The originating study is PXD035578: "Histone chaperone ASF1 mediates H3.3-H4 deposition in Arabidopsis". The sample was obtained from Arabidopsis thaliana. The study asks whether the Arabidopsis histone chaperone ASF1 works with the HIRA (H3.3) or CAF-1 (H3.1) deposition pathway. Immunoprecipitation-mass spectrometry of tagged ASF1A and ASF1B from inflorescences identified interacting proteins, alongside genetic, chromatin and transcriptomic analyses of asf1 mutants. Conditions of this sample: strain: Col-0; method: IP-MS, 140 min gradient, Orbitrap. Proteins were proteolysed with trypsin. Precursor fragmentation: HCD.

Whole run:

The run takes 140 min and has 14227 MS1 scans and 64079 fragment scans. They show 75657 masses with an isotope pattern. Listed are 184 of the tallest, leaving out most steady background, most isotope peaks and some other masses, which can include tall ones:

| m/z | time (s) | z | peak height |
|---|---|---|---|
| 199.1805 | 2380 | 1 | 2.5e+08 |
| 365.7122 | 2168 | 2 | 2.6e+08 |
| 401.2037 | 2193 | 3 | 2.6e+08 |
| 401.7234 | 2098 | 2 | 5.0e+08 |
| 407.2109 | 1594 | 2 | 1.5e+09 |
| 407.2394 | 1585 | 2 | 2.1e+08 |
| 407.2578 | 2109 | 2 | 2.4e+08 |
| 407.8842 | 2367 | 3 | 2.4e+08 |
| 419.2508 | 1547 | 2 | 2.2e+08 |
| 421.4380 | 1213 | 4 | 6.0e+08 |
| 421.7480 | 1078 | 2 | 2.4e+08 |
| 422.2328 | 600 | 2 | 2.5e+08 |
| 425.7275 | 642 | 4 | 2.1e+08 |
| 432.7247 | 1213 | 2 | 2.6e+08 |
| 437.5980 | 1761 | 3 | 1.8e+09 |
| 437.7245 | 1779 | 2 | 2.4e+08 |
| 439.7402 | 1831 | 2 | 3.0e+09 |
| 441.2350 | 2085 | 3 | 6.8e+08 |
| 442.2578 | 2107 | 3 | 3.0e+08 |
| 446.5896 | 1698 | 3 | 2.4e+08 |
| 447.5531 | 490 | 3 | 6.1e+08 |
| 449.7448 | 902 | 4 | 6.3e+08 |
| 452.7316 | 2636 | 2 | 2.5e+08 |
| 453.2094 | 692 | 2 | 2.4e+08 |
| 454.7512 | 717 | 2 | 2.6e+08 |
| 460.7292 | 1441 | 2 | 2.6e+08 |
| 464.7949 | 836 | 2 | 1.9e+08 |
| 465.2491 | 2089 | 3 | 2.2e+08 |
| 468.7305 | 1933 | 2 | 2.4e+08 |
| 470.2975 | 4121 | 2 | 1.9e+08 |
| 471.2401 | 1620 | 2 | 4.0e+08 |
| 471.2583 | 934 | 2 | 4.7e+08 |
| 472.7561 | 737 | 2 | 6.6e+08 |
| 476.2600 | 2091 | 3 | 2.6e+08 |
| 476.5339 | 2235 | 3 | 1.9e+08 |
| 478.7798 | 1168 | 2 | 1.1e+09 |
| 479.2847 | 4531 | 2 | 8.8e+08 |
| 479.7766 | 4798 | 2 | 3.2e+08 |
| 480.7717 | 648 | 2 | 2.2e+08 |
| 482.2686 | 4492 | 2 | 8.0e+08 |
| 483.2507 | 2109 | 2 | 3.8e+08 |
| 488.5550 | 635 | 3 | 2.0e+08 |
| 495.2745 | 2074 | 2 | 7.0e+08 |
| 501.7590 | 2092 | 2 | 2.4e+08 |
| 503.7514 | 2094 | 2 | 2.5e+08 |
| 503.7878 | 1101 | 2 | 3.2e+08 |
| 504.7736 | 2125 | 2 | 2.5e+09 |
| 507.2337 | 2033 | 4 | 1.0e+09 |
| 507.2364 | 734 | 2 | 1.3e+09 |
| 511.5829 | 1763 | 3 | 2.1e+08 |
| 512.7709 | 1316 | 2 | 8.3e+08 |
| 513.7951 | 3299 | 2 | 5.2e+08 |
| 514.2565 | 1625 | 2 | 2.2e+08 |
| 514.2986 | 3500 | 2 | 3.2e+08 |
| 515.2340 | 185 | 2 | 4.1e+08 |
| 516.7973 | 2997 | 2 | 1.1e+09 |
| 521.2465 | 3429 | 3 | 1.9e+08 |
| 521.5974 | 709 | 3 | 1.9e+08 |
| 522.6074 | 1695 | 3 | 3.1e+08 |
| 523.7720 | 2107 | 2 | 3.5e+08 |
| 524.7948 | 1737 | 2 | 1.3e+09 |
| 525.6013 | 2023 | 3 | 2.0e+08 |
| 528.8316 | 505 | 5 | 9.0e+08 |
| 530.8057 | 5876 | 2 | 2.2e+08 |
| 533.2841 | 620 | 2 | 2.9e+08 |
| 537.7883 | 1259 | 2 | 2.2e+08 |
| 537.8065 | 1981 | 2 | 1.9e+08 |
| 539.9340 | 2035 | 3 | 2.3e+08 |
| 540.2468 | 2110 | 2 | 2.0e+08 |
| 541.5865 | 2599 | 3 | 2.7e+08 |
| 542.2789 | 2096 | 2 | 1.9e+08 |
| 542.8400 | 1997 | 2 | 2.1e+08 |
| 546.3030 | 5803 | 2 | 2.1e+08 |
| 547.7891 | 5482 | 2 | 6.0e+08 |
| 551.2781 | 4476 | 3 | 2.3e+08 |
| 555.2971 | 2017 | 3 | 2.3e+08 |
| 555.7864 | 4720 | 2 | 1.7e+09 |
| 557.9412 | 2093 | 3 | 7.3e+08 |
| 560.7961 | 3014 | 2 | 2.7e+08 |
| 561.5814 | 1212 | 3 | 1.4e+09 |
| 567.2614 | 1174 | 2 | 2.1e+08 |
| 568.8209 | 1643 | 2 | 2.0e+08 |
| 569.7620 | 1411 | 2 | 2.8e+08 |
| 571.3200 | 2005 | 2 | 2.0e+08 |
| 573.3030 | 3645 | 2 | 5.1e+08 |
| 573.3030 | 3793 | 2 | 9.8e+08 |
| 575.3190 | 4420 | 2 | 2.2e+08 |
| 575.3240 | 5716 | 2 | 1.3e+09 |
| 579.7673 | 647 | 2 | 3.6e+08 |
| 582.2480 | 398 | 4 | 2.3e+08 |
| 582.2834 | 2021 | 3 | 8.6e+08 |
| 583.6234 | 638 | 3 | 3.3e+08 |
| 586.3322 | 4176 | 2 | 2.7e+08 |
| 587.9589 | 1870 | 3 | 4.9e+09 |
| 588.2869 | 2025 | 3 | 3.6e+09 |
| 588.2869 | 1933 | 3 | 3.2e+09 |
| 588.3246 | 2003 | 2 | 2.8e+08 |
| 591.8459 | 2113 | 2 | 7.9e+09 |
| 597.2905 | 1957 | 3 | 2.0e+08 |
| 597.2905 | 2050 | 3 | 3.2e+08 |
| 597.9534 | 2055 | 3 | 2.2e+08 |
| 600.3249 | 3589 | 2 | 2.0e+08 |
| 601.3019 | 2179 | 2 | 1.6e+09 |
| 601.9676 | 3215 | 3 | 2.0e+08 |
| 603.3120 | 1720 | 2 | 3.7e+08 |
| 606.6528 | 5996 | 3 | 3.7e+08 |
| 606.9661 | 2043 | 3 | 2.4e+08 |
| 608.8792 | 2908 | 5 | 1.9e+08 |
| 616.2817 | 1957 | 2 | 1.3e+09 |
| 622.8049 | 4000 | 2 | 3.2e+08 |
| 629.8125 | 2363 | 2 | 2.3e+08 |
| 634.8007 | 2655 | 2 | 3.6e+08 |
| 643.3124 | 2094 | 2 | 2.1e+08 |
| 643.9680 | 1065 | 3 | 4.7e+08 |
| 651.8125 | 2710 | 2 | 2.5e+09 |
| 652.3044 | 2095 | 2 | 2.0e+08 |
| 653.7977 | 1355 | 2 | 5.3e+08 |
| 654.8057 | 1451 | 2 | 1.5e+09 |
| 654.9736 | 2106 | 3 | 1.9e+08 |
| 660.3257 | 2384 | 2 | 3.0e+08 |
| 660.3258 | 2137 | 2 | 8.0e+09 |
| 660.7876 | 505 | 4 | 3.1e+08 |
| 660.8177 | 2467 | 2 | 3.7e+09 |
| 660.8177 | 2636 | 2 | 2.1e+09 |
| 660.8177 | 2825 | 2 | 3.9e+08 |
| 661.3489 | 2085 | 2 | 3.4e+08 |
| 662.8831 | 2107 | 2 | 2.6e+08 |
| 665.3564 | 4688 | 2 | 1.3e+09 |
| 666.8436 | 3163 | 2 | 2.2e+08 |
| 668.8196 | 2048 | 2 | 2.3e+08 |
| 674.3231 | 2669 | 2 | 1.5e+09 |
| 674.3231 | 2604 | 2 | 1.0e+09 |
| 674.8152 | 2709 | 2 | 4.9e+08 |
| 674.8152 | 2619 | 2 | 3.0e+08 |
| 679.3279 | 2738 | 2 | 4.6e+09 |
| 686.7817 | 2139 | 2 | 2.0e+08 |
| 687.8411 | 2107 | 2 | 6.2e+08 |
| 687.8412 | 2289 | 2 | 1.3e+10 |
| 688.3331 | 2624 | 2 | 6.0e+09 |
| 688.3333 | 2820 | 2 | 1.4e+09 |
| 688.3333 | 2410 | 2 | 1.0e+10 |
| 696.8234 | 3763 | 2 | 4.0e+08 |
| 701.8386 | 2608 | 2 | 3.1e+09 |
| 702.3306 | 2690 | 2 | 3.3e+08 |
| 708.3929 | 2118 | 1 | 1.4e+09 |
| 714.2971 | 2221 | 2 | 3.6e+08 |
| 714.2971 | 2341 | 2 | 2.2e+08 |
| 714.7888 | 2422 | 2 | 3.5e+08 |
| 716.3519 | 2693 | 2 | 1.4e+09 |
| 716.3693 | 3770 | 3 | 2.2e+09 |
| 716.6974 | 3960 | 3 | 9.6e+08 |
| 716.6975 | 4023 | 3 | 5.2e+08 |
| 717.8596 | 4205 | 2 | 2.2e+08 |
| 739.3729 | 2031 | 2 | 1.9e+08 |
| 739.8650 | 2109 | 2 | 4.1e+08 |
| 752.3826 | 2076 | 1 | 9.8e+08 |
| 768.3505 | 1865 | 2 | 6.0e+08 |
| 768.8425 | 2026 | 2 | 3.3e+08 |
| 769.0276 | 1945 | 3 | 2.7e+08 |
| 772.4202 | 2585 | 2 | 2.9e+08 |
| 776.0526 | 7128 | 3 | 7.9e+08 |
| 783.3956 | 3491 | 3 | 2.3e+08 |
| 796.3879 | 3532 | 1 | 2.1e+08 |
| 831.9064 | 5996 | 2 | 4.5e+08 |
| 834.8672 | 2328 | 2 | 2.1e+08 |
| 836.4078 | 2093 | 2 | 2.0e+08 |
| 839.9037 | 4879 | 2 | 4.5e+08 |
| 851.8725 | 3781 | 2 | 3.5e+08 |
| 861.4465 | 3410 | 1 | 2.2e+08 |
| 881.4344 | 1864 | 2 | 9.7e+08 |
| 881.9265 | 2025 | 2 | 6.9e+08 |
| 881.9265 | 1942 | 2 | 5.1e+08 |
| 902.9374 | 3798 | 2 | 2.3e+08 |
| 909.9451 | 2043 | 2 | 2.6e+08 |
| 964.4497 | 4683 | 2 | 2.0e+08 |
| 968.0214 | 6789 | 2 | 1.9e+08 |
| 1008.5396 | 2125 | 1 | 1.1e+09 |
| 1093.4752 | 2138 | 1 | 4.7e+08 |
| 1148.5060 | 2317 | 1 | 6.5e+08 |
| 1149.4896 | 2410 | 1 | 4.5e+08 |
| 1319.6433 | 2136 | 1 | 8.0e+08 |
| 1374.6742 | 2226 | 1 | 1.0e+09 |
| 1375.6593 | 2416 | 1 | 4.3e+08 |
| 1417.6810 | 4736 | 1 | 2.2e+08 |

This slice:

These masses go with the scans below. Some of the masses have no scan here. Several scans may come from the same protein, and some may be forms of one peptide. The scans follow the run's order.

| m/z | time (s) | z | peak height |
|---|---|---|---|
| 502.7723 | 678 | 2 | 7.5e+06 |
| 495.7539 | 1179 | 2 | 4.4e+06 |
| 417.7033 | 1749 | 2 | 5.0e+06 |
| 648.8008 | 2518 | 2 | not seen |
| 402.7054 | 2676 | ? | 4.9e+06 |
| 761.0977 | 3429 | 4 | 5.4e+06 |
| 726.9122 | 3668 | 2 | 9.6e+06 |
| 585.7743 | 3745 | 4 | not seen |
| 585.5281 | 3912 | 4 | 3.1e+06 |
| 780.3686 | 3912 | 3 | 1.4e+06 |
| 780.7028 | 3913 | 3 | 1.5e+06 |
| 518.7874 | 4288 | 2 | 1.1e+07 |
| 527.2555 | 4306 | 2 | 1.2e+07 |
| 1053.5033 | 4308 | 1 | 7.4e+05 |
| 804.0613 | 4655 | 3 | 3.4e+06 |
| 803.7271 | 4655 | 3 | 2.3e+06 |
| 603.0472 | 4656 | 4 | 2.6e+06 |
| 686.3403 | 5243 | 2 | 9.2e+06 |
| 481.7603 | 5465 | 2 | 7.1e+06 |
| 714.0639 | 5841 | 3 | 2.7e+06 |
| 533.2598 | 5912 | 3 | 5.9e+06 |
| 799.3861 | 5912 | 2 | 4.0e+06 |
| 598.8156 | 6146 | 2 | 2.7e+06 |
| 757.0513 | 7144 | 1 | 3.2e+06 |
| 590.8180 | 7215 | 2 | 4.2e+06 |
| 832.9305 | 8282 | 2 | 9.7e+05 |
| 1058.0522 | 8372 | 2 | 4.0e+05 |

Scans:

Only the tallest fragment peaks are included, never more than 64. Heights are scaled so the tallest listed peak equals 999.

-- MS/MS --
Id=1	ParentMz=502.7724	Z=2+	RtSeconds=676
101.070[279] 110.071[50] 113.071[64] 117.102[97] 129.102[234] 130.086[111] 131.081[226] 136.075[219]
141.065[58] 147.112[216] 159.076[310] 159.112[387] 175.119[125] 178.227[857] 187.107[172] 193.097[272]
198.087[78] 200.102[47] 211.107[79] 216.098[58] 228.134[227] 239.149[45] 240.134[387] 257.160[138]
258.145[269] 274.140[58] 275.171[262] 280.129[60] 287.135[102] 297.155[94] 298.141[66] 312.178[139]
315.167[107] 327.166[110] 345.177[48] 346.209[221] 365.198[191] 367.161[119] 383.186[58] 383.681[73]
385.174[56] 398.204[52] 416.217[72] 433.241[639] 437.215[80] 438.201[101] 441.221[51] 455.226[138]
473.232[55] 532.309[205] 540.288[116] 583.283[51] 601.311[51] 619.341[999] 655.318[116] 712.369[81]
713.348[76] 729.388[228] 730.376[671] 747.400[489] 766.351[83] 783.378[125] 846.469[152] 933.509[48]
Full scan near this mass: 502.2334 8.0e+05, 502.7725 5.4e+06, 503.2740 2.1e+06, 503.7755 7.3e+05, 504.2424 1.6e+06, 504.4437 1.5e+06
Matches:
#1 ASVQSVSAQK	0.99
Source protein: Ribosome biogenesis protein WDR12 homolog (WDR12, Q9LF27)
Assigned peaks: 619.341 [y6], 730.376 [b8], 433.241 [y4], 747.400 [y7], 240.134 [b3-H2O], 159.112 [SV-CO internal], 159.076 [b2], 101.070 [imm(Q)], 258.145 [b3], 275.171 [y2], 129.102 [y1-H2O], 729.388 [y7-H2O], 228.134 [VQ internal], 131.081 [a2], 346.209 [y3], 147.112 [y1], 532.309 [y5], 365.198 [y7-H2O++], 187.107 [SV internal], 846.469 [y8], 257.160 [y2-H2O], 455.226 [b5-H2O], 130.086 [y1-NH3], 315.167 [SVQ internal], 287.135 [SAQ internal], 297.155 [SVQ-H2O internal], 712.369 [b8-H2O], 198.087 [QS-H2O internal], 713.348 [b8-NH3], 416.217 [y4-NH3], 216.098 [QS internal], 141.065 [b2-H2O], 274.140 [SVS internal], 473.232 [b5], 345.177 [SVSA internal], 200.102 [AQ internal]

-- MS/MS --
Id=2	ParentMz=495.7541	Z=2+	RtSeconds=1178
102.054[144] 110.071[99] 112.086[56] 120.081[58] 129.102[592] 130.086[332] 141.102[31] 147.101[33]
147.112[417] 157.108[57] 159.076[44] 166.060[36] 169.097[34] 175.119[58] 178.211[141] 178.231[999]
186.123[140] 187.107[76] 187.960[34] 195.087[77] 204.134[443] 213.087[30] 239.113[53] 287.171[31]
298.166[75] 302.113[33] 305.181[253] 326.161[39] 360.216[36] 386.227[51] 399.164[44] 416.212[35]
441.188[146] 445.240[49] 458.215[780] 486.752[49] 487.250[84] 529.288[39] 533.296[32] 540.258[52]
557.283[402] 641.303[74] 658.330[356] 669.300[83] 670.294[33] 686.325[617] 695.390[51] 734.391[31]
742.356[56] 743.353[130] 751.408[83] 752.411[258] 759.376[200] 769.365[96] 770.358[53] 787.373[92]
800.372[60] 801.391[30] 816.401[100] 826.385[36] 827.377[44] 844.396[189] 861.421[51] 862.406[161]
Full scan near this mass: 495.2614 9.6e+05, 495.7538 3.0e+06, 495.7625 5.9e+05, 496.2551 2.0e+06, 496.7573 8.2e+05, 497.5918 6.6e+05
Matches:
#1 RWDVETGK	0.99
Source protein: Ribosome biogenesis protein WDR12 homolog (WDR12, Q9LF27)
Assigned peaks: 458.215 [b3], 686.325 [b5], 129.102 [y1-H2O], 204.134 [y2], 147.112 [y1], 557.283 [b4], 658.330 [a5], 130.086 [y1-NH3], 305.181 [y3], 759.376 [a6], 844.396 [b7], 441.188 [b3-NH3], 102.054 [imm(E)], 186.123 [y2-H2O], 816.401 [a7], 769.365 [b6-H2O], 787.373 [b6], 669.300 [b5-NH3], 187.107 [y2-NH3], 112.086 [imm(R-NH3)], 540.258 [b4-NH3], 486.752 [precursor-H2O++], 827.377 [b7-NH3], 159.076 [TG internal], 326.161 [b2-NH3], 529.288 [a4], 826.385 [b7-H2O], 416.212 [y4-H2O], 302.113 [WD internal], 533.296 [y5], 287.171 [y3-H2O]

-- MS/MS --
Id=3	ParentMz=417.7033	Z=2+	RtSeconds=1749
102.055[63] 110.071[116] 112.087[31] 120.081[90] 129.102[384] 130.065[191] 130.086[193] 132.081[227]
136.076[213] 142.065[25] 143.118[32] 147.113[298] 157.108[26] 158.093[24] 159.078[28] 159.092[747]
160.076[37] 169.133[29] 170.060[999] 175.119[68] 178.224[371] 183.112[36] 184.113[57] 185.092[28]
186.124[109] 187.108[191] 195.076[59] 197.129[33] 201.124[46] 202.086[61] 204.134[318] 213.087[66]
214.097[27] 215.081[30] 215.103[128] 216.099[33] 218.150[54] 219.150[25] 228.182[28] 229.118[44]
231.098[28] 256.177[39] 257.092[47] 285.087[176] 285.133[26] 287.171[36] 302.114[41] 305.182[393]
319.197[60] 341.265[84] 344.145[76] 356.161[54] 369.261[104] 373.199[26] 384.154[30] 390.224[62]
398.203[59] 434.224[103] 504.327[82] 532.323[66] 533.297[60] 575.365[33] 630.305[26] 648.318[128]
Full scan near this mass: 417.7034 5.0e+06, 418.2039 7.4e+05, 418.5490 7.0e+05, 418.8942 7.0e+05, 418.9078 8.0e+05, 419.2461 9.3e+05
Against scan 2, this peptide measures about 156.10 Da lighter. Shared peaks include scan 2's y1, y2, y3 and y5. Moved by the same mass: that scan's b3 to 302.114 (b2 here).
Matches:
#1 WDVETGK	0.99
Source protein: Ribosome biogenesis protein WDR12 homolog (WDR12, Q9LF27)
Assigned peaks: 159.092 [imm(W)], 305.182 [y3], 129.102 [y1-H2O], 204.134 [y2], 147.113 [y1], 130.086 [y1-NH3], 187.108 [y2-NH3], 648.318 [y6], 186.124 [y2-H2O], 434.224 [y4], 344.145 [DVE internal], 102.055 [imm(E)], 533.297 [y5], 302.114 [b2], 287.171 [y3-H2O], 630.305 [y6-H2O]

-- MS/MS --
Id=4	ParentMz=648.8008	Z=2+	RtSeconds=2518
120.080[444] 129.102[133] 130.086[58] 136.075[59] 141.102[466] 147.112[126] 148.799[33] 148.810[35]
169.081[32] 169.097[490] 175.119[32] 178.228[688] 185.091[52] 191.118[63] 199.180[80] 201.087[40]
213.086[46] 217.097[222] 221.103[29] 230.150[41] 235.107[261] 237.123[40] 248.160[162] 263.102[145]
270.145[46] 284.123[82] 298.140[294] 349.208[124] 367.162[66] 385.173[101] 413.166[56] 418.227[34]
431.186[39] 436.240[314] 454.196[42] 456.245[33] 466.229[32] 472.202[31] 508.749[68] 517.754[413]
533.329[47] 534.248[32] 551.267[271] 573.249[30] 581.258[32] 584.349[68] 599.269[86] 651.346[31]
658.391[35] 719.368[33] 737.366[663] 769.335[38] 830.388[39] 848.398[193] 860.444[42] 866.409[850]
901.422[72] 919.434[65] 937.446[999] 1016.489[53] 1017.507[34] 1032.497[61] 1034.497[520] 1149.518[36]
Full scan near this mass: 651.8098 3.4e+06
Matches:
#1 FDPAESVDSTTK	0.99
Source protein: Ribosome biogenesis protein WDR12 homolog (WDR12, Q9LF27)
Assigned peaks: 937.446 [y9], 866.409 [y8], 737.366 [y7], 1034.497 [y10], 169.097 [PA internal], 141.102 [PA-CO internal], 120.080 [imm(F)], 517.754 [y10++], 436.240 [y4], 298.140 [PAE internal], 551.267 [y5], 235.107 [a2], 848.398 [y8-H2O], 248.160 [y2], 263.102 [b2], 129.102 [y1-H2O], 147.112 [y1], 349.208 [y3], 385.173 [PAES internal], 599.269 [PAESVD internal], 284.123 [DPA internal], 508.749 [y10-H2O++], 919.434 [y9-H2O], 130.086 [y1-NH3], 413.166 [DPAE internal], 1016.489 [y10-H2O], 185.091 [DP-CO internal], 213.086 [DP internal], 230.150 [y2-H2O], 201.087 [AE internal], 1149.518 [y11], 418.227 [y4-H2O]

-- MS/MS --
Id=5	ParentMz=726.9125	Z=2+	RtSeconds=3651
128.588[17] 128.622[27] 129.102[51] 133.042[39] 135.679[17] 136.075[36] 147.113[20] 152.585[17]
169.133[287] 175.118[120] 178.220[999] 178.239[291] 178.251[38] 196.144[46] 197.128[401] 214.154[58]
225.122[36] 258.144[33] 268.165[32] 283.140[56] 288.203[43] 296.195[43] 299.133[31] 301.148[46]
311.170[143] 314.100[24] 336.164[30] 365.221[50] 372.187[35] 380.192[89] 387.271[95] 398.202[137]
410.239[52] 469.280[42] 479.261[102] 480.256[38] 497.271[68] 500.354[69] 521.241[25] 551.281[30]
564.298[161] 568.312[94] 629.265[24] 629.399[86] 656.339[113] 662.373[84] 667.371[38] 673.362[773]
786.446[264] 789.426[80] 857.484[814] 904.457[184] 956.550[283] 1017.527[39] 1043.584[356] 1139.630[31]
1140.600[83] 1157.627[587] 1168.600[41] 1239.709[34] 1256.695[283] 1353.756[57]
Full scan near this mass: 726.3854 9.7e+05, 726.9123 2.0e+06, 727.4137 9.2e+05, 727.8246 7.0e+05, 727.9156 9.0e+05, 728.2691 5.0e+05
Matches:
#1 VPVNSVAIPSNVTR	0.99
Source protein: Ribosome biogenesis protein WDR12 homolog (WDR12, Q9LF27)
Assigned peaks: 857.484 [y8], 673.362 [y6], 1157.627 [y11], 197.128 [b2], 1043.584 [y10], 169.133 [a2], 1256.695 [y12], 956.550 [y9], 786.446 [y7], 311.170 [PVN internal], 398.202 [PVNS internal], 175.118 [y1], 656.339 [y6-NH3], 479.261 [b5-H2O], 568.312 [PVNSVA internal], 1140.600 [y11-NH3], 497.271 [b5], 1353.756 [y13], 283.140 [VNS-H2O internal], 410.239 [b4], 301.148 [VNS internal], 296.195 [b3], 667.371 [b7], 372.187 [NSVA internal], 258.144 [SVA internal], 299.133 [PSN internal]

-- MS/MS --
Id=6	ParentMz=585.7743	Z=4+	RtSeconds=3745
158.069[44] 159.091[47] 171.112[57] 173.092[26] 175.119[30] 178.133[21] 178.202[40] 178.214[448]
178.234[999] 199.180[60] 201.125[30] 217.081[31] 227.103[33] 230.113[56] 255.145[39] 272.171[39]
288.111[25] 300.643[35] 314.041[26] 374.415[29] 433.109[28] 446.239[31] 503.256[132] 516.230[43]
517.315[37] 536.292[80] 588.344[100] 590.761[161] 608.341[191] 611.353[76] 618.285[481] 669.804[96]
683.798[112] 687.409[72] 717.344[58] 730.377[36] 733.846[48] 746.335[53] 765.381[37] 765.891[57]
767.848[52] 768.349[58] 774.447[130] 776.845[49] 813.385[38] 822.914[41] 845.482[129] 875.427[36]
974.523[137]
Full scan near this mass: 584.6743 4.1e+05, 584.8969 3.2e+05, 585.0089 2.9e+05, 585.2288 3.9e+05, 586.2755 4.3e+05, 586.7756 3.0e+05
Matches:
#1 KEEEPSLHDDWVSAVN[Deamidated]GSSPR	0.99
Source protein: Ribosome biogenesis protein WDR12 homolog (WDR12, Q9LF27)
Assigned peaks: 618.285 [y6], 590.761 [b10++], 503.256 [y5], 683.798 [b11++], 717.344 [y7], 768.349 [b13-NH3++], 767.848 [b13-H2O++], 776.845 [b13++], 159.091 [imm(W)], 516.230 [b4], 255.145 [y2-NH3], 272.171 [y2], 813.385 [b7], 875.427 [y9], 300.643 [y6-H2O++], 446.239 [y4], 175.119 [y1]

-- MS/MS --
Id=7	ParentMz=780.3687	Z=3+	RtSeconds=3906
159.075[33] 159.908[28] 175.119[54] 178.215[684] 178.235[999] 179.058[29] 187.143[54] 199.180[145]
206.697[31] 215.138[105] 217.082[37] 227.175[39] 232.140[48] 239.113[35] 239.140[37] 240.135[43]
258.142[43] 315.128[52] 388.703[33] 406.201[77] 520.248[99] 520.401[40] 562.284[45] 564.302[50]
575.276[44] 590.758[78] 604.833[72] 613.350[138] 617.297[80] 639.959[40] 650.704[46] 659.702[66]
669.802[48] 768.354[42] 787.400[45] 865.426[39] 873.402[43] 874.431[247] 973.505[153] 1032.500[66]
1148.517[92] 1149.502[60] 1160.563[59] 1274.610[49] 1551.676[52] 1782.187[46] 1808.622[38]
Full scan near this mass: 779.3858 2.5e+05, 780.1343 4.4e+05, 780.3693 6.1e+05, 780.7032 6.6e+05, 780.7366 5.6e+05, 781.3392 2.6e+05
Relative to scan 6, the neutral mass is about 0.98 Da lighter. The peaks in common include scan 6's b10++ and y1. Moved by the same mass: scan 6's y6 to 617.297, y9 to 874.431.
Matches:
#1 KEEEPSLHDDWVSAVNGSSPR	0.90
Source protein: Ribosome biogenesis protein WDR12 homolog (WDR12, Q9LF27)
Assigned peaks: 874.431 [y9], 973.505 [y10], 617.297 [y6], 590.758 [b10++], 175.119 [y1], 1274.610 [y12], 787.400 [y8], 240.135 [b2-H2O], 258.142 [b2]

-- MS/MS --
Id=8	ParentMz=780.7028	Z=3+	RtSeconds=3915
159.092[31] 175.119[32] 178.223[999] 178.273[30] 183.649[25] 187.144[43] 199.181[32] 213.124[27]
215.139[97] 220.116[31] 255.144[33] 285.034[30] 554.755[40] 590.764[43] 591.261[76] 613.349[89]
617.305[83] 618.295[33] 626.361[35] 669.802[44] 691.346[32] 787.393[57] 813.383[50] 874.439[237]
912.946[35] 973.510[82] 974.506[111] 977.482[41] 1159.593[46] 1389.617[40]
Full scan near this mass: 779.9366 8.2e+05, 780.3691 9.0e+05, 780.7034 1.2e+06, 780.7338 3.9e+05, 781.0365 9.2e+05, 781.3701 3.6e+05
Matches:
#1 KEEEPSLHDDWVSAVNGSSPR at M+1	0.90
Source protein: Ribosome biogenesis protein WDR12 homolog (WDR12, Q9LF27)
Assigned peaks: 874.439 [y9], 974.506 [y10 isotope], 617.305 [y6], 973.510 [y10], 591.261 [b10++ isotope], 787.393 [y8], 813.383 [b7], 1159.593 [y11], 590.764 [b10++], 1389.617 [y13], 255.144 [y2-NH3], 175.119 [y1], 159.092 [imm(W)]

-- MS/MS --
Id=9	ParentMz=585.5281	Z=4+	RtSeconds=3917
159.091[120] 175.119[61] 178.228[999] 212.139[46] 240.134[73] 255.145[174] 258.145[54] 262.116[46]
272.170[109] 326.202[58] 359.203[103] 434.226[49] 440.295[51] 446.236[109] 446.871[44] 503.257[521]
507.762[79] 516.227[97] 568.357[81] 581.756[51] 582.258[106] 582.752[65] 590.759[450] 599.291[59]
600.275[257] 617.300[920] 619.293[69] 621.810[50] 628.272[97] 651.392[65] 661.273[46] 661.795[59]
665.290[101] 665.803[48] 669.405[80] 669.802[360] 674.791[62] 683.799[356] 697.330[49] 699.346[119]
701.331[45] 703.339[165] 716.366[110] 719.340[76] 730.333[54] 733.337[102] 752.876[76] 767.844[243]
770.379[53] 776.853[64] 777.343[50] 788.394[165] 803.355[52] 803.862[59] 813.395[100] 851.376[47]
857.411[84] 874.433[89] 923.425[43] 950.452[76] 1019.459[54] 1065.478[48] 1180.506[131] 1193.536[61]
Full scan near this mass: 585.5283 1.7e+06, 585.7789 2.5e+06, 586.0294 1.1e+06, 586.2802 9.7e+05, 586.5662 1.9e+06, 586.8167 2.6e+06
The same neutral mass as scan 7, in a different charge state and at about the same time. Shared peaks include that scan's b2, b10++, y1, y6 and y9.
Matches:
#1 KEEEPSLHDDWVSAVNGSSPR	0.99
Source protein: Ribosome biogenesis protein WDR12 homolog (WDR12, Q9LF27)
Assigned peaks: 617.300 [y6], 503.257 [y5], 590.759 [b10++], 683.799 [b11++], 600.275 [y6-NH3], 767.844 [b13-H2O++], 255.145 [y2-NH3], 1180.506 [b10], 159.091 [imm(W)], 699.346 [y7-NH3], 716.366 [y7], 446.236 [y4], 272.170 [y2], 359.203 [y3], 733.337 [b12++], 665.290 [PSLHDD internal], 813.395 [b7], 516.227 [b4], 874.433 [y9], 857.411 [y9-NH3], 950.452 [b8], 240.134 [b2-H2O], 776.853 [b13++], 674.791 [b11-H2O++], 175.119 [y1], 803.862 [b14-NH3++], 599.291 [y6-H2O], 258.145 [b2], 770.379 [y8-NH3], 803.355 [b14-H2O++], 581.756 [b10-H2O++], 1065.478 [b9]

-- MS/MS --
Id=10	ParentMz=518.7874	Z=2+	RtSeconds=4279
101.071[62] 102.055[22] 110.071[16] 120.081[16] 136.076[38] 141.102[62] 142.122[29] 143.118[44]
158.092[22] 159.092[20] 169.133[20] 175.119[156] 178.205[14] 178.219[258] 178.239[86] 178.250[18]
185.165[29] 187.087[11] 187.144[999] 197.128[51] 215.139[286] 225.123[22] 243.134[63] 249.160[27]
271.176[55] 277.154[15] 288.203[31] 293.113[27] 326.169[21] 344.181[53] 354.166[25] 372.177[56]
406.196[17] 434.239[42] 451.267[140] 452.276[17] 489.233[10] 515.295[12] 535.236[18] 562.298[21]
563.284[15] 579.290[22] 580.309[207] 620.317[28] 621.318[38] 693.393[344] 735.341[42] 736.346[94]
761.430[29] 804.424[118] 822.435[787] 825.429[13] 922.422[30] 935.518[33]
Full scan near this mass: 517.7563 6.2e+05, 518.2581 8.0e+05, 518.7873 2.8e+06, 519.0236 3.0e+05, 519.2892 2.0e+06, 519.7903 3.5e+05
Matches:
#1 TLEIEYIR	0.99
Source protein: Ribosome biogenesis protein WDR12 homolog (WDR12, Q9LF27)
Assigned peaks: 187.144 [a2], 822.435 [y6], 693.393 [y5], 215.139 [b2], 580.309 [y4], 175.119 [y1], 451.267 [y3], 804.424 [y6-H2O], 243.134 [LE internal], 372.177 [EIE internal], 271.176 [y2-NH3], 344.181 [b3], 197.128 [b2-H2O], 434.239 [y3-NH3], 136.076 [imm(Y)], 935.518 [y7], 288.203 [y2], 249.160 [YI-CO internal], 293.113 [EY internal], 354.166 [EIE-H2O internal], 158.092 [y1-NH3], 225.123 [LE-H2O internal], 102.055 [imm(E)], 326.169 [b3-H2O], 562.298 [y4-H2O], 535.236 [EIEY internal], 406.196 [IEY internal], 563.284 [y4-NH3], 277.154 [YI internal]

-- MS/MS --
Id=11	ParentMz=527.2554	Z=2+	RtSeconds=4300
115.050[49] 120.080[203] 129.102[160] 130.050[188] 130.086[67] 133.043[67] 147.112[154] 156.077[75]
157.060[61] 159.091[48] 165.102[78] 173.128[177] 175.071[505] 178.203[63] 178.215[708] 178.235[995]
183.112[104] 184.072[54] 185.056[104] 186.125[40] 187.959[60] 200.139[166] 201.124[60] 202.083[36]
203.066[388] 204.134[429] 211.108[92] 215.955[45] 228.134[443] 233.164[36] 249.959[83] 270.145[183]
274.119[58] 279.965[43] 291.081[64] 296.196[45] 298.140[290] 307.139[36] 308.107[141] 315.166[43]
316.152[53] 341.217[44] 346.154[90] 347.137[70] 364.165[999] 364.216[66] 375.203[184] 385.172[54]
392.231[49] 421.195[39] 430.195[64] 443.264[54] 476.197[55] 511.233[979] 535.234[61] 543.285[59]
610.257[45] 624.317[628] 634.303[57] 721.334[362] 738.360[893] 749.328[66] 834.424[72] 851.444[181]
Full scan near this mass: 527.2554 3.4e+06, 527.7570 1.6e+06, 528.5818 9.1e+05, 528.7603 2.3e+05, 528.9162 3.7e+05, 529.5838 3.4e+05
Matches:
#1 DSLNLFC[Carbamidomethyl]GK	0.99
Source protein: Ribosome biogenesis protein WDR12 homolog (WDR12, Q9LF27)
Assigned peaks: 364.165 [y3], 511.233 [y4], 738.360 [y6], 624.317 [y5], 175.071 [a2], 228.134 [LN internal], 204.134 [y2], 203.066 [b2], 721.334 [y6-NH3], 298.140 [b3-H2O], 120.080 [imm(F)], 375.203 [NLF internal], 851.444 [y7], 173.128 [SL-CO internal], 200.139 [LN-CO internal], 129.102 [y1-H2O], 147.112 [y1], 308.107 [FC[Carbamidomethyl] internal], 185.056 [b2-H2O], 183.112 [SL-H2O internal], 346.154 [y3-H2O], 834.424 [y7-NH3], 347.137 [y3-NH3], 133.043 [imm(C(cam))], 130.086 [y1-NH3], 430.195 [b4], 535.234 [NLFC[Carbamidomethyl] internal], 201.124 [SL internal], 316.152 [b3], 341.217 [LNL internal], 315.166 [SLN internal], 186.125 [y2-H2O]

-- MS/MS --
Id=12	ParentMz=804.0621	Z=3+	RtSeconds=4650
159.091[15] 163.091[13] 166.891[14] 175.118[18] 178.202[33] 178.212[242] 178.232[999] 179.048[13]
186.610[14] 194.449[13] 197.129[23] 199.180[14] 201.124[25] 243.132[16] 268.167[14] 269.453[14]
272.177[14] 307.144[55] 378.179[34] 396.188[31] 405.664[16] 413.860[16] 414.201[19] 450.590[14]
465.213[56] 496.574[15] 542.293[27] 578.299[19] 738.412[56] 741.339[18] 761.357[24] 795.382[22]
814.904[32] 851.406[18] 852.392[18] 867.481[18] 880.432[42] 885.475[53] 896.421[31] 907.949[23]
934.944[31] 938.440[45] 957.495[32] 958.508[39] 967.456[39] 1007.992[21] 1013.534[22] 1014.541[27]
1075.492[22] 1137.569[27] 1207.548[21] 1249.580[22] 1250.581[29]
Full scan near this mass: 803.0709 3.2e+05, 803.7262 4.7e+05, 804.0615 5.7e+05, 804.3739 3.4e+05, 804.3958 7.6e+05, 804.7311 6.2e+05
Matches:
#1 KPGTSAPVFQFSSHSSWISAC[Carbamidomethyl]K at M+1	0.99
Source protein: Ribosome biogenesis protein WDR12 homolog (WDR12, Q9LF27)
Assigned peaks: 738.412 [b8], 465.213 [y4], 307.144 [y2], 885.475 [b9], 938.440 [y8], 378.179 [y3], 1250.581 [y11 isotope], 542.293 [b6], 1014.541 [b10 isotope], 1013.534 [b10], 1075.492 [y9], 1249.580 [y11], 1007.992 [b19-NH3++], 578.299 [y5], 867.481 [b9-H2O], 851.406 [y7], 159.091 [imm(W)], 268.167 [APV internal]

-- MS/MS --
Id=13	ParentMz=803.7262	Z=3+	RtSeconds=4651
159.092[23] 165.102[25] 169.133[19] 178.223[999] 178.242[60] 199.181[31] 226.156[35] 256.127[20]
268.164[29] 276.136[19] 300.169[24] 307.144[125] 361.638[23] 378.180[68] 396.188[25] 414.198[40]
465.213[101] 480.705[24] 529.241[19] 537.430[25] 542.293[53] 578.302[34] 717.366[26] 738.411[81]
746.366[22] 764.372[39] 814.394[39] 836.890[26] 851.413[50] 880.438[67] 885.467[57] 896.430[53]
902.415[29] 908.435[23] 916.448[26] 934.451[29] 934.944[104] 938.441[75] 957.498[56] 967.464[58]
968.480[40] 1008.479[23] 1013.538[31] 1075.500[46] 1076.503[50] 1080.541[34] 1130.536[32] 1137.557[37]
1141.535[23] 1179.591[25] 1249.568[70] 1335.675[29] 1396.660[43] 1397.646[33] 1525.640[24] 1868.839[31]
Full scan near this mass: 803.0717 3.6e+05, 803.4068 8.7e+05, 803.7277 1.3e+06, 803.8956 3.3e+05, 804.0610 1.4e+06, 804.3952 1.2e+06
Matches:
#1 KPGTSAPVFQFSSHSSWISAC[Carbamidomethyl]K	0.99
Source protein: Ribosome biogenesis protein WDR12 homolog (WDR12, Q9LF27)
Assigned peaks: 307.144 [y2], 465.213 [y4], 738.411 [b8], 938.441 [y8], 1249.568 [y11], 378.180 [y3], 885.467 [b9], 542.293 [b6], 851.413 [y7], 1076.503 [y9 isotope], 1075.500 [y9], 414.198 [PGTSA internal], 764.372 [y6], 814.394 [b16-H2O++], 226.156 [b2], 578.302 [y5], 1013.538 [b10], 268.164 [APV internal], 934.451 [y16++], 916.448 [b17++], 159.092 [imm(W)], 746.366 [y6-H2O], 529.241 [y9-H2O++]

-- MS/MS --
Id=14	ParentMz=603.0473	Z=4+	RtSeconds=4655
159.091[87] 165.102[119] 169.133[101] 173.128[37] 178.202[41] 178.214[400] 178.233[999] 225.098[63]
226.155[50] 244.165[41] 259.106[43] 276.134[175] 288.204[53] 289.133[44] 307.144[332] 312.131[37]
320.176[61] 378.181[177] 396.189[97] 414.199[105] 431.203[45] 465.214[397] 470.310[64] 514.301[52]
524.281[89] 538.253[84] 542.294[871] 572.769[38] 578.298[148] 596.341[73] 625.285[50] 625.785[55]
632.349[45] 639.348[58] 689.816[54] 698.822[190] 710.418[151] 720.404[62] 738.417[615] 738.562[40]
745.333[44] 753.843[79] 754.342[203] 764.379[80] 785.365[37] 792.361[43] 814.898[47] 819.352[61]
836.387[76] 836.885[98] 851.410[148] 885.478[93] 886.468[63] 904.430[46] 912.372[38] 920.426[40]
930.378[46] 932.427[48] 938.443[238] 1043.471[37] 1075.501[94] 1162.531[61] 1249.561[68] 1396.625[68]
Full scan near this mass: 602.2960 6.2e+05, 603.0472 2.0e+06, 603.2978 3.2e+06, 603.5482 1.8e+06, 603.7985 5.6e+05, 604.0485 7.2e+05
The same neutral mass as scan 13, in a different charge state and at about the same time. Shared peaks include that scan's y3, y4, y5, y6, y7, y8, y9 and y11.
Matches:
#1 KPGTSAPVFQFSSHSSWISAC[Carbamidomethyl]K	0.99
Source protein: Ribosome biogenesis protein WDR12 homolog (WDR12, Q9LF27)
Assigned peaks: 542.294 [b6], 738.417 [b8], 465.214 [y4], 307.144 [y2], 938.443 [y8], 754.342 [y13-NH3++], 698.822 [y12++], 378.181 [y3], 276.134 [FQ internal], 710.418 [a8], 851.410 [y7], 578.298 [y5], 414.199 [PGTSA internal], 836.885 [y14++ isotope], 1075.501 [y9], 885.478 [b9], 524.281 [b6-H2O], 159.091 [imm(W)], 538.253 [y9++], 764.379 [y6], 753.843 [y13-H2O++], 836.387 [y14++], 1396.625 [y12], 1249.561 [y11], 225.098 [SH internal], 720.404 [b8-H2O], 320.176 [b7++], 1162.531 [y10], 639.348 [b7], 625.785 [y11++ isotope], 689.816 [y12-H2O++], 514.301 [a6], 226.155 [b2], 625.285 [y11++], 814.898 [b16-NH3++], 289.133 [y2-H2O], 920.426 [y8-H2O], 572.769 [y10-H2O++], 312.131 [SSH internal]

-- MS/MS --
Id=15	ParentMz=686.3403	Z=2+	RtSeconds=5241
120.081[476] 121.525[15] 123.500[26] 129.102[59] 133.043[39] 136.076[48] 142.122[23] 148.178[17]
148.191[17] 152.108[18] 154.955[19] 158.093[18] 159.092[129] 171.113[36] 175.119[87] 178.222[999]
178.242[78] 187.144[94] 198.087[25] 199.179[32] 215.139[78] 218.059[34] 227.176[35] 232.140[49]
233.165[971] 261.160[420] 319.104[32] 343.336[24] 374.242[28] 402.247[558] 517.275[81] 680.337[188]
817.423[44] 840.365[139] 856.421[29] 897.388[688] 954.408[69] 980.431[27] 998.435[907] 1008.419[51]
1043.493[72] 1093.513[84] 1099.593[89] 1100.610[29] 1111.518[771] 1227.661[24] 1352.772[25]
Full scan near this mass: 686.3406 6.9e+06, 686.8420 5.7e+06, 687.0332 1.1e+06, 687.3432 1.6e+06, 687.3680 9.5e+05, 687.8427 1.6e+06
Matches:
#1 FILTGC[Carbamidomethyl]YDGLGR	0.99
Source protein: Ribosome biogenesis protein WDR12 homolog (WDR12, Q9LF27)
Assigned peaks: 233.165 [a2], 998.435 [y9], 1111.518 [y10], 897.388 [y8], 402.247 [y4], 120.081 [imm(F)], 261.160 [b2], 680.337 [y6], 840.365 [y7], 187.144 [LT-CO internal], 175.119 [y1], 1093.513 [y10-H2O], 517.275 [y5], 215.139 [LT internal], 232.140 [y2], 136.076 [imm(Y)], 133.043 [imm(C(cam))], 171.113 [GL internal], 227.176 [IL internal], 218.059 [GC[Carbamidomethyl] internal], 199.179 [IL-CO internal], 319.104 [TGC[Carbamidomethyl] internal], 374.242 [b3], 980.431 [y9-H2O], 158.093 [y1-NH3]

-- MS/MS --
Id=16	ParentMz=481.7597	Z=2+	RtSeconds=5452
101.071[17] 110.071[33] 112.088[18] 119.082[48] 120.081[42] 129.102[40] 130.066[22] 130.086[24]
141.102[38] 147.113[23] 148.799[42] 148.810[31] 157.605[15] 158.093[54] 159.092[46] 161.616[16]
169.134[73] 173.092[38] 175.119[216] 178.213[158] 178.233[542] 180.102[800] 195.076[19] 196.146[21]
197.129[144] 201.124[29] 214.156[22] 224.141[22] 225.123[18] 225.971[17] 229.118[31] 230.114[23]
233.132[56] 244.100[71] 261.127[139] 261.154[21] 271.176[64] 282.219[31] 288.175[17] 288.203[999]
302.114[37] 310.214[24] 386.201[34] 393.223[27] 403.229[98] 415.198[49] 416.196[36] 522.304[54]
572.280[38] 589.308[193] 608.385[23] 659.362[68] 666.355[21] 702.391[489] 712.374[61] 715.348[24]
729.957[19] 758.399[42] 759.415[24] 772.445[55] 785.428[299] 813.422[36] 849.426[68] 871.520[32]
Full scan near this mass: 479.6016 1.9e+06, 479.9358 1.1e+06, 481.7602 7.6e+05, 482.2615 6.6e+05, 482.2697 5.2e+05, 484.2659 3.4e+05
Matches:
#1 IM[Oxidation]LWDLR	0.99
Source protein: Ribosome biogenesis protein WDR12 homolog (WDR12, Q9LF27)
Assigned peaks: 288.203 [y2], 702.391 [y5], 785.428 [y6-CH4SO], 175.119 [y1], 589.308 [y4], 197.129 [b2-CH4SO], 261.127 [b2], 403.229 [y3], 849.426 [y6], 271.176 [y2-NH3], 233.132 [a2], 158.093 [y1-NH3], 415.198 [LWD internal], 159.092 [imm(W)], 572.280 [y4-NH3], 302.114 [WD internal], 386.201 [y3-NH3], 229.118 [DL internal], 201.124 [DL-CO internal], 310.214 [b3-CH4SO], 112.088 [imm(R-NH3)]

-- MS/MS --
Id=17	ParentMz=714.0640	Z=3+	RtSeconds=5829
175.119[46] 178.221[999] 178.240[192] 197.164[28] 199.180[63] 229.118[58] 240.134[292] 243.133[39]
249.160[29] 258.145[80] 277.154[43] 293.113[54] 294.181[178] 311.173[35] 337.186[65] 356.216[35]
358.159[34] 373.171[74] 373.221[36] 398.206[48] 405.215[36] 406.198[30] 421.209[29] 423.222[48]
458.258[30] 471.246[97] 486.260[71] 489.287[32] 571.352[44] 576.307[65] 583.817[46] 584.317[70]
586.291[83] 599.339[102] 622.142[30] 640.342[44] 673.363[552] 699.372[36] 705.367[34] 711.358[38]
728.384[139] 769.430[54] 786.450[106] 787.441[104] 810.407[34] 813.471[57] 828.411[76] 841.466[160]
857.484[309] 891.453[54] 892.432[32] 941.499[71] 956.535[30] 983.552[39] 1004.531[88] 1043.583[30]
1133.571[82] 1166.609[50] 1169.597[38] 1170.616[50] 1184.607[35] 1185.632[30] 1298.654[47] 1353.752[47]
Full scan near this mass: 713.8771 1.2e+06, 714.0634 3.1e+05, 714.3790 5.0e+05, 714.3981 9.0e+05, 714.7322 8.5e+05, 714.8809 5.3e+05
Against scan 5, this peptide measures about 687.36 Da heavier. The peaks in common include that scan's y1, y6, y7, y8, y9, y10 and y13. Shifted by that mass: scan 5's b3 to 983.552 (b9 here).
Matches:
#1 LDSPFKVPVNSVAIPSNVTR	0.99
Source protein: Ribosome biogenesis protein WDR12 homolog (WDR12, Q9LF27)
Assigned peaks: 673.363 [y6], 857.484 [y8], 240.134 [SVA-H2O internal], 786.450 [y7], 787.441 [b7], 258.145 [SVA internal], 584.317 [b11-NH3++], 337.186 [y6++], 576.307 [y5], 229.118 [b2], 769.430 [b7-H2O], 1166.609 [b11-H2O], 398.206 [PVNS internal], 1353.752 [y13], 175.119 [y1], 583.817 [b11-H2O++], 983.552 [b9], 373.221 [PFK internal], 311.173 [PVN internal], 489.287 [y4], 956.535 [y9], 1043.583 [y10]

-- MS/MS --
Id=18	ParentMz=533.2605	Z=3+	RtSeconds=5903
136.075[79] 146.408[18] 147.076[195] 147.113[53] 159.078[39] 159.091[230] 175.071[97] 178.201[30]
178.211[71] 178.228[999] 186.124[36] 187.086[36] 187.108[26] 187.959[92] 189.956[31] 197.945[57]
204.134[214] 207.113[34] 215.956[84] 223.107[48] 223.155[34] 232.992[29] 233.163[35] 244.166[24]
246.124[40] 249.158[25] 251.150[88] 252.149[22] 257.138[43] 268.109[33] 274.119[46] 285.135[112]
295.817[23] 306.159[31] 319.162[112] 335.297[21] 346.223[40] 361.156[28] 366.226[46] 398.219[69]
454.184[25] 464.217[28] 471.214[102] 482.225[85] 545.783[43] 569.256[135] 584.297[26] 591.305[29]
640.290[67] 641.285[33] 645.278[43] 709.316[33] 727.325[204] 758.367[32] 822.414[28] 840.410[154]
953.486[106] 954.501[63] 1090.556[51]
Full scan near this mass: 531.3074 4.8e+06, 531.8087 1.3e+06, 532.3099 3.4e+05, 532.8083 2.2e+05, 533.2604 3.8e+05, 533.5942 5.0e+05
Matches:
#1 SSWFHLLSASYDGK	0.99
Source protein: Ribosome biogenesis protein WDR12 homolog (WDR12, Q9LF27)
Assigned peaks: 159.091 [imm(W)], 204.134 [y2], 727.325 [y7], 147.076 [a2], 840.410 [y8], 569.256 [y5], 285.135 [y5++], 319.162 [y3], 953.486 [y9], 471.214 [WFH internal], 175.071 [b2], 251.150 [HL internal], 482.225 [y4], 136.075 [imm(Y)], 398.219 [FHL internal], 640.290 [y6], 147.113 [y1], 1090.556 [y10], 274.119 [SW internal], 545.783 [y10++], 645.278 [b5], 246.124 [SW-CO internal], 159.078 [SA internal], 186.124 [y2-H2O], 223.155 [HL-CO internal], 709.316 [y7-H2O], 758.367 [b6], 361.156 [b3], 464.217 [y4-H2O], 584.297 [WFHL internal], 187.108 [y2-NH3]

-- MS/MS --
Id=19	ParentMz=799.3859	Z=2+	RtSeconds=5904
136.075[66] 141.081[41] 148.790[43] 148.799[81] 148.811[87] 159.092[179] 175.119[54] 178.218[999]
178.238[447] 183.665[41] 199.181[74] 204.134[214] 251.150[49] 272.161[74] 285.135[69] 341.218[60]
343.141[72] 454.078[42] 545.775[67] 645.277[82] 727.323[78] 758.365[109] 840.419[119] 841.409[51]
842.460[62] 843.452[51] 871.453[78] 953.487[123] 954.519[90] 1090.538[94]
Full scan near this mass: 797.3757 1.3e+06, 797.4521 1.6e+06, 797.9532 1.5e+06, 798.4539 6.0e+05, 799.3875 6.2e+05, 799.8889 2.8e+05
Same neutral mass as scan 18, in a different charge state and at about the same time. Shared peaks include scan 18's b5, b6, y2, y7, y8, y9, y10 and y10++.
Matches:
#1 SSWFHLLSASYDGK	0.90
Source protein: Ribosome biogenesis protein WDR12 homolog (WDR12, Q9LF27)
Assigned peaks: 204.134 [y2], 159.092 [imm(W)], 953.487 [y9], 840.419 [y8], 758.365 [b6], 1090.538 [y10], 645.277 [b5], 871.453 [b7], 727.323 [y7], 272.161 [LSA internal], 343.141 [b3-H2O], 545.775 [y10++], 136.075 [imm(Y)], 843.452 [a7]

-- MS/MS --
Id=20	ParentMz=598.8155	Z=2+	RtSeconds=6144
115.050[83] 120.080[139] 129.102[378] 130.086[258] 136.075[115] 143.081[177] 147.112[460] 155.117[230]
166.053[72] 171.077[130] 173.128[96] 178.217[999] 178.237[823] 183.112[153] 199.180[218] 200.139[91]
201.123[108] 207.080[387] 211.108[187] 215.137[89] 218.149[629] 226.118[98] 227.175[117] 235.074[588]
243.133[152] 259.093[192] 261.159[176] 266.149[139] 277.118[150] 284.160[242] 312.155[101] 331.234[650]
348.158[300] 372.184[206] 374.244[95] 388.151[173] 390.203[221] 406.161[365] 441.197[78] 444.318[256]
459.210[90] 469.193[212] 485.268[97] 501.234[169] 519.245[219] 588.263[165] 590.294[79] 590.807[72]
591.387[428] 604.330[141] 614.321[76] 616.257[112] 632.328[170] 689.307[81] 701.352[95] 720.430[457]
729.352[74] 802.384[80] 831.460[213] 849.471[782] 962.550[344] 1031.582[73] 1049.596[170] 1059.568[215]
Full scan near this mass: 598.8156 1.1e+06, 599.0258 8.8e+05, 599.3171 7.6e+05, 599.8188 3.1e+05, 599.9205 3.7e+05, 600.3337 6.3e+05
Matches:
#1 M[Oxidation]SLEEFLLAK	0.99
Source protein: Ribosome biogenesis protein WDR12 homolog (WDR12, Q9LF27)
Assigned peaks: 849.471 [y7], 331.234 [y3], 218.149 [y2], 235.074 [b2], 147.112 [y1], 720.430 [y6], 591.387 [y5], 207.080 [a2], 129.102 [y1-H2O], 406.161 [EEF internal], 962.550 [y8], 348.158 [b3], 130.086 [y1-NH3], 444.318 [y4], 284.160 [b3-CH4SO], 390.203 [EFL internal], 519.245 [LEEF internal], 199.180 [LL-CO internal], 831.460 [y7-H2O], 259.093 [EE internal], 261.159 [FL internal], 388.151 [EEF-H2O internal], 1049.596 [y9], 243.133 [LE internal], 277.118 [EF internal], 120.080 [imm(F)], 171.077 [b2-CH4SO], 227.175 [LL internal], 201.123 [y2-NH3], 374.244 [FLL internal], 200.139 [y2-H2O], 459.210 [SLEE internal], 215.137 [LE-CO internal], 1031.582 [y9-H2O]

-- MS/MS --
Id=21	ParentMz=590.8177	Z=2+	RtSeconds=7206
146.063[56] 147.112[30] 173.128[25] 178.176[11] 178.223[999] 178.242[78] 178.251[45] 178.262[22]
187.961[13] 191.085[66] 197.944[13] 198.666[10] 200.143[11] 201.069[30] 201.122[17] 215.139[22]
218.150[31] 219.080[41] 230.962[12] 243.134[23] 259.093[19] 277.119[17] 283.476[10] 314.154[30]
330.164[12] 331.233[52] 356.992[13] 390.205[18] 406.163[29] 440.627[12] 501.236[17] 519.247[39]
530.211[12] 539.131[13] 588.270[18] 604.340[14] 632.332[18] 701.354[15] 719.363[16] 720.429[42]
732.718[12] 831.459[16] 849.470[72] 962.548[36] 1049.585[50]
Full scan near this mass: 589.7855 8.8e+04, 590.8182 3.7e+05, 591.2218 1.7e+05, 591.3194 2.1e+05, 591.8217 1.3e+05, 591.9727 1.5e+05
Against scan 20, the neutral mass is about 16.00 Da lighter. Recurring here: scan 20's y1, y2, y3, y6, y7, y8 and y9. Moved by the same mass: scan 20's b2 to 219.080.
Matches:
#1 MSLEEFLLAK	0.99
Source protein: Ribosome biogenesis protein WDR12 homolog (WDR12, Q9LF27)
Assigned peaks: 849.470 [y7], 191.085 [a2], 331.233 [y3], 1049.585 [y9], 720.429 [y6], 219.080 [b2], 519.247 [LEEF internal], 962.548 [y8], 218.150 [y2], 201.069 [b2-H2O], 147.112 [y1], 314.154 [b3-H2O], 406.163 [EEF internal], 201.122 [y2-NH3], 831.459 [y7-H2O], 330.164 [SLE internal]

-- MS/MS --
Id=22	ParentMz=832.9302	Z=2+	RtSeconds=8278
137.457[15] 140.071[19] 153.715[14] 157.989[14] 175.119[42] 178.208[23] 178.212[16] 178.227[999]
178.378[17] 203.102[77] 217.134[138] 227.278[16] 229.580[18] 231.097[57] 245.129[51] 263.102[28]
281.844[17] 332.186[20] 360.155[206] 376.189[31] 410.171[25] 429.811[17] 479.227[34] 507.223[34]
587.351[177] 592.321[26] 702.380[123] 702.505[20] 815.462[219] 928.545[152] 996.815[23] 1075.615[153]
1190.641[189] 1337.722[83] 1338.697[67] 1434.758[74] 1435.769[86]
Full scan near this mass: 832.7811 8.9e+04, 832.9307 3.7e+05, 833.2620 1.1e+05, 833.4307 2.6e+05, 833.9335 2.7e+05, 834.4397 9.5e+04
Matches:
#1 TEPFDFLIDGELIR	0.99
Source protein: Ribosome biogenesis protein WDR12 homolog (WDR12, Q9LF27)
Assigned peaks: 815.462 [y7], 360.155 [PFD internal], 1190.641 [y10], 587.351 [y5], 1075.615 [y9], 928.545 [y8], 217.134 [PF-CO internal], 702.380 [y6], 1435.769 [y12 isotope], 1337.722 [y11], 203.102 [a2], 1434.758 [y12], 231.097 [b2], 245.129 [PF internal], 175.119 [y1], 507.223 [PFDF internal], 376.189 [DFL internal], 263.102 [FD internal], 410.171 [FDF internal]

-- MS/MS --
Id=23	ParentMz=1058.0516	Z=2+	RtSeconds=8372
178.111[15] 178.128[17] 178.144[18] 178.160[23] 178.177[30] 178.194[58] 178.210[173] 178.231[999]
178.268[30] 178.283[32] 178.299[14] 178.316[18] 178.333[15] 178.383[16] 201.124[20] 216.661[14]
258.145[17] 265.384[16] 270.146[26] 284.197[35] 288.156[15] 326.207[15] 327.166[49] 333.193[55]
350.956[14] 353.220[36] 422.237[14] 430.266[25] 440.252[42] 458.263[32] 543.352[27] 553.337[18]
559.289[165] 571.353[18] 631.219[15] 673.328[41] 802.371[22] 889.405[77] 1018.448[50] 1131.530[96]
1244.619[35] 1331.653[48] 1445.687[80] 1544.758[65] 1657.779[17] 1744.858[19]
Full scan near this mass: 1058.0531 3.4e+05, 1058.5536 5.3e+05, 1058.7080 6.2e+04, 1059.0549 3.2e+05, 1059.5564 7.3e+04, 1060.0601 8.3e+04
Matches:
#1 LGLSSIVNSIIESENPEWK	0.99
Source protein: Ribosome biogenesis protein WDR12 homolog (WDR12, Q9LF27)
Assigned peaks: 559.289 [y4], 1131.530 [y9], 1445.687 [y12], 889.405 [y7], 1544.758 [y13], 333.193 [y2], 1018.448 [y8], 1331.653 [y11], 440.252 [b5-H2O], 673.328 [y5], 353.220 [b4-H2O], 284.197 [b3], 1244.619 [y10], 458.263 [b5], 270.146 [LSS-H2O internal], 430.266 [a5], 802.371 [y6], 1744.858 [y15], 553.337 [b6-H2O], 258.145 [GLS internal], 288.156 [LSS internal]

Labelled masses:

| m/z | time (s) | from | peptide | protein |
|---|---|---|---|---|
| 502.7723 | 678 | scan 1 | ASVQSVSAQK | WDR12 |
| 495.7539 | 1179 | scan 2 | RWDVETGK | WDR12 |
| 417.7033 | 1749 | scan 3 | WDVETGK | WDR12 |
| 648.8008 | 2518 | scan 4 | FDPAESVDSTTK | WDR12 |
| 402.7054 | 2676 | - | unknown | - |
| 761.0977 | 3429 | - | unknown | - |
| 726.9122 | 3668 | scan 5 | VPVNSVAIPSNVTR | WDR12 |
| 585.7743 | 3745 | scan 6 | KEEEPSLHDDWVSAVN[Deamidated]GSSPR | WDR12 |
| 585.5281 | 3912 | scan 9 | KEEEPSLHDDWVSAVNGSSPR | WDR12 |
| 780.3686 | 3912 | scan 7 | KEEEPSLHDDWVSAVNGSSPR | WDR12 |
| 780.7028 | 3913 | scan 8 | KEEEPSLHDDWVSAVNGSSPR at M+1 | WDR12 |
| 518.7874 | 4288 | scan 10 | TLEIEYIR | WDR12 |
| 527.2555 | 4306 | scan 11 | DSLNLFC[Carbamidomethyl]GK | WDR12 |
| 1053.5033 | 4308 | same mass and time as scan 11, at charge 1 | DSLNLFC[Carbamidomethyl]GK | WDR12 |
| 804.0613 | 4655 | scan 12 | KPGTSAPVFQFSSHSSWISAC[Carbamidomethyl]K at M+1 | WDR12 |
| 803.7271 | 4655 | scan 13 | KPGTSAPVFQFSSHSSWISAC[Carbamidomethyl]K | WDR12 |
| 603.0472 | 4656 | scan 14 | KPGTSAPVFQFSSHSSWISAC[Carbamidomethyl]K | WDR12 |
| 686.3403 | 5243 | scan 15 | FILTGC[Carbamidomethyl]YDGLGR | WDR12 |
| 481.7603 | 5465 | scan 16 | IM[Oxidation]LWDLR | WDR12 |
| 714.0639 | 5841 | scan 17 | LDSPFKVPVNSVAIPSNVTR | WDR12 |
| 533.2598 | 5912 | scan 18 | SSWFHLLSASYDGK | WDR12 |
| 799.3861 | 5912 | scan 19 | SSWFHLLSASYDGK | WDR12 |
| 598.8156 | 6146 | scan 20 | M[Oxidation]SLEEFLLAK | WDR12 |
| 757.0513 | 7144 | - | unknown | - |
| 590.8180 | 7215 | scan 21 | MSLEEFLLAK | WDR12 |
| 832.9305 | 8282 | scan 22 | TEPFDFLIDGELIR | WDR12 |
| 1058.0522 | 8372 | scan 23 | LGLSSIVNSIIESENPEWK | WDR12 |

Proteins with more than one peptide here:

- Scans 1, 2, 3, 4, 5, 6, 7, 8, 9, 10, 11, 12, 13, 14, 15, 16, 17, 18, 19, 20, 21, 22 and 23: 16 peptides of Ribosome biogenesis protein WDR12 homolog (WDR12, Q9LF27). These scans cover residues 20-82, 89-96, 102-134, 183-194, 206-215, 297-313, 344-365 and 369-389 of its 433 residues.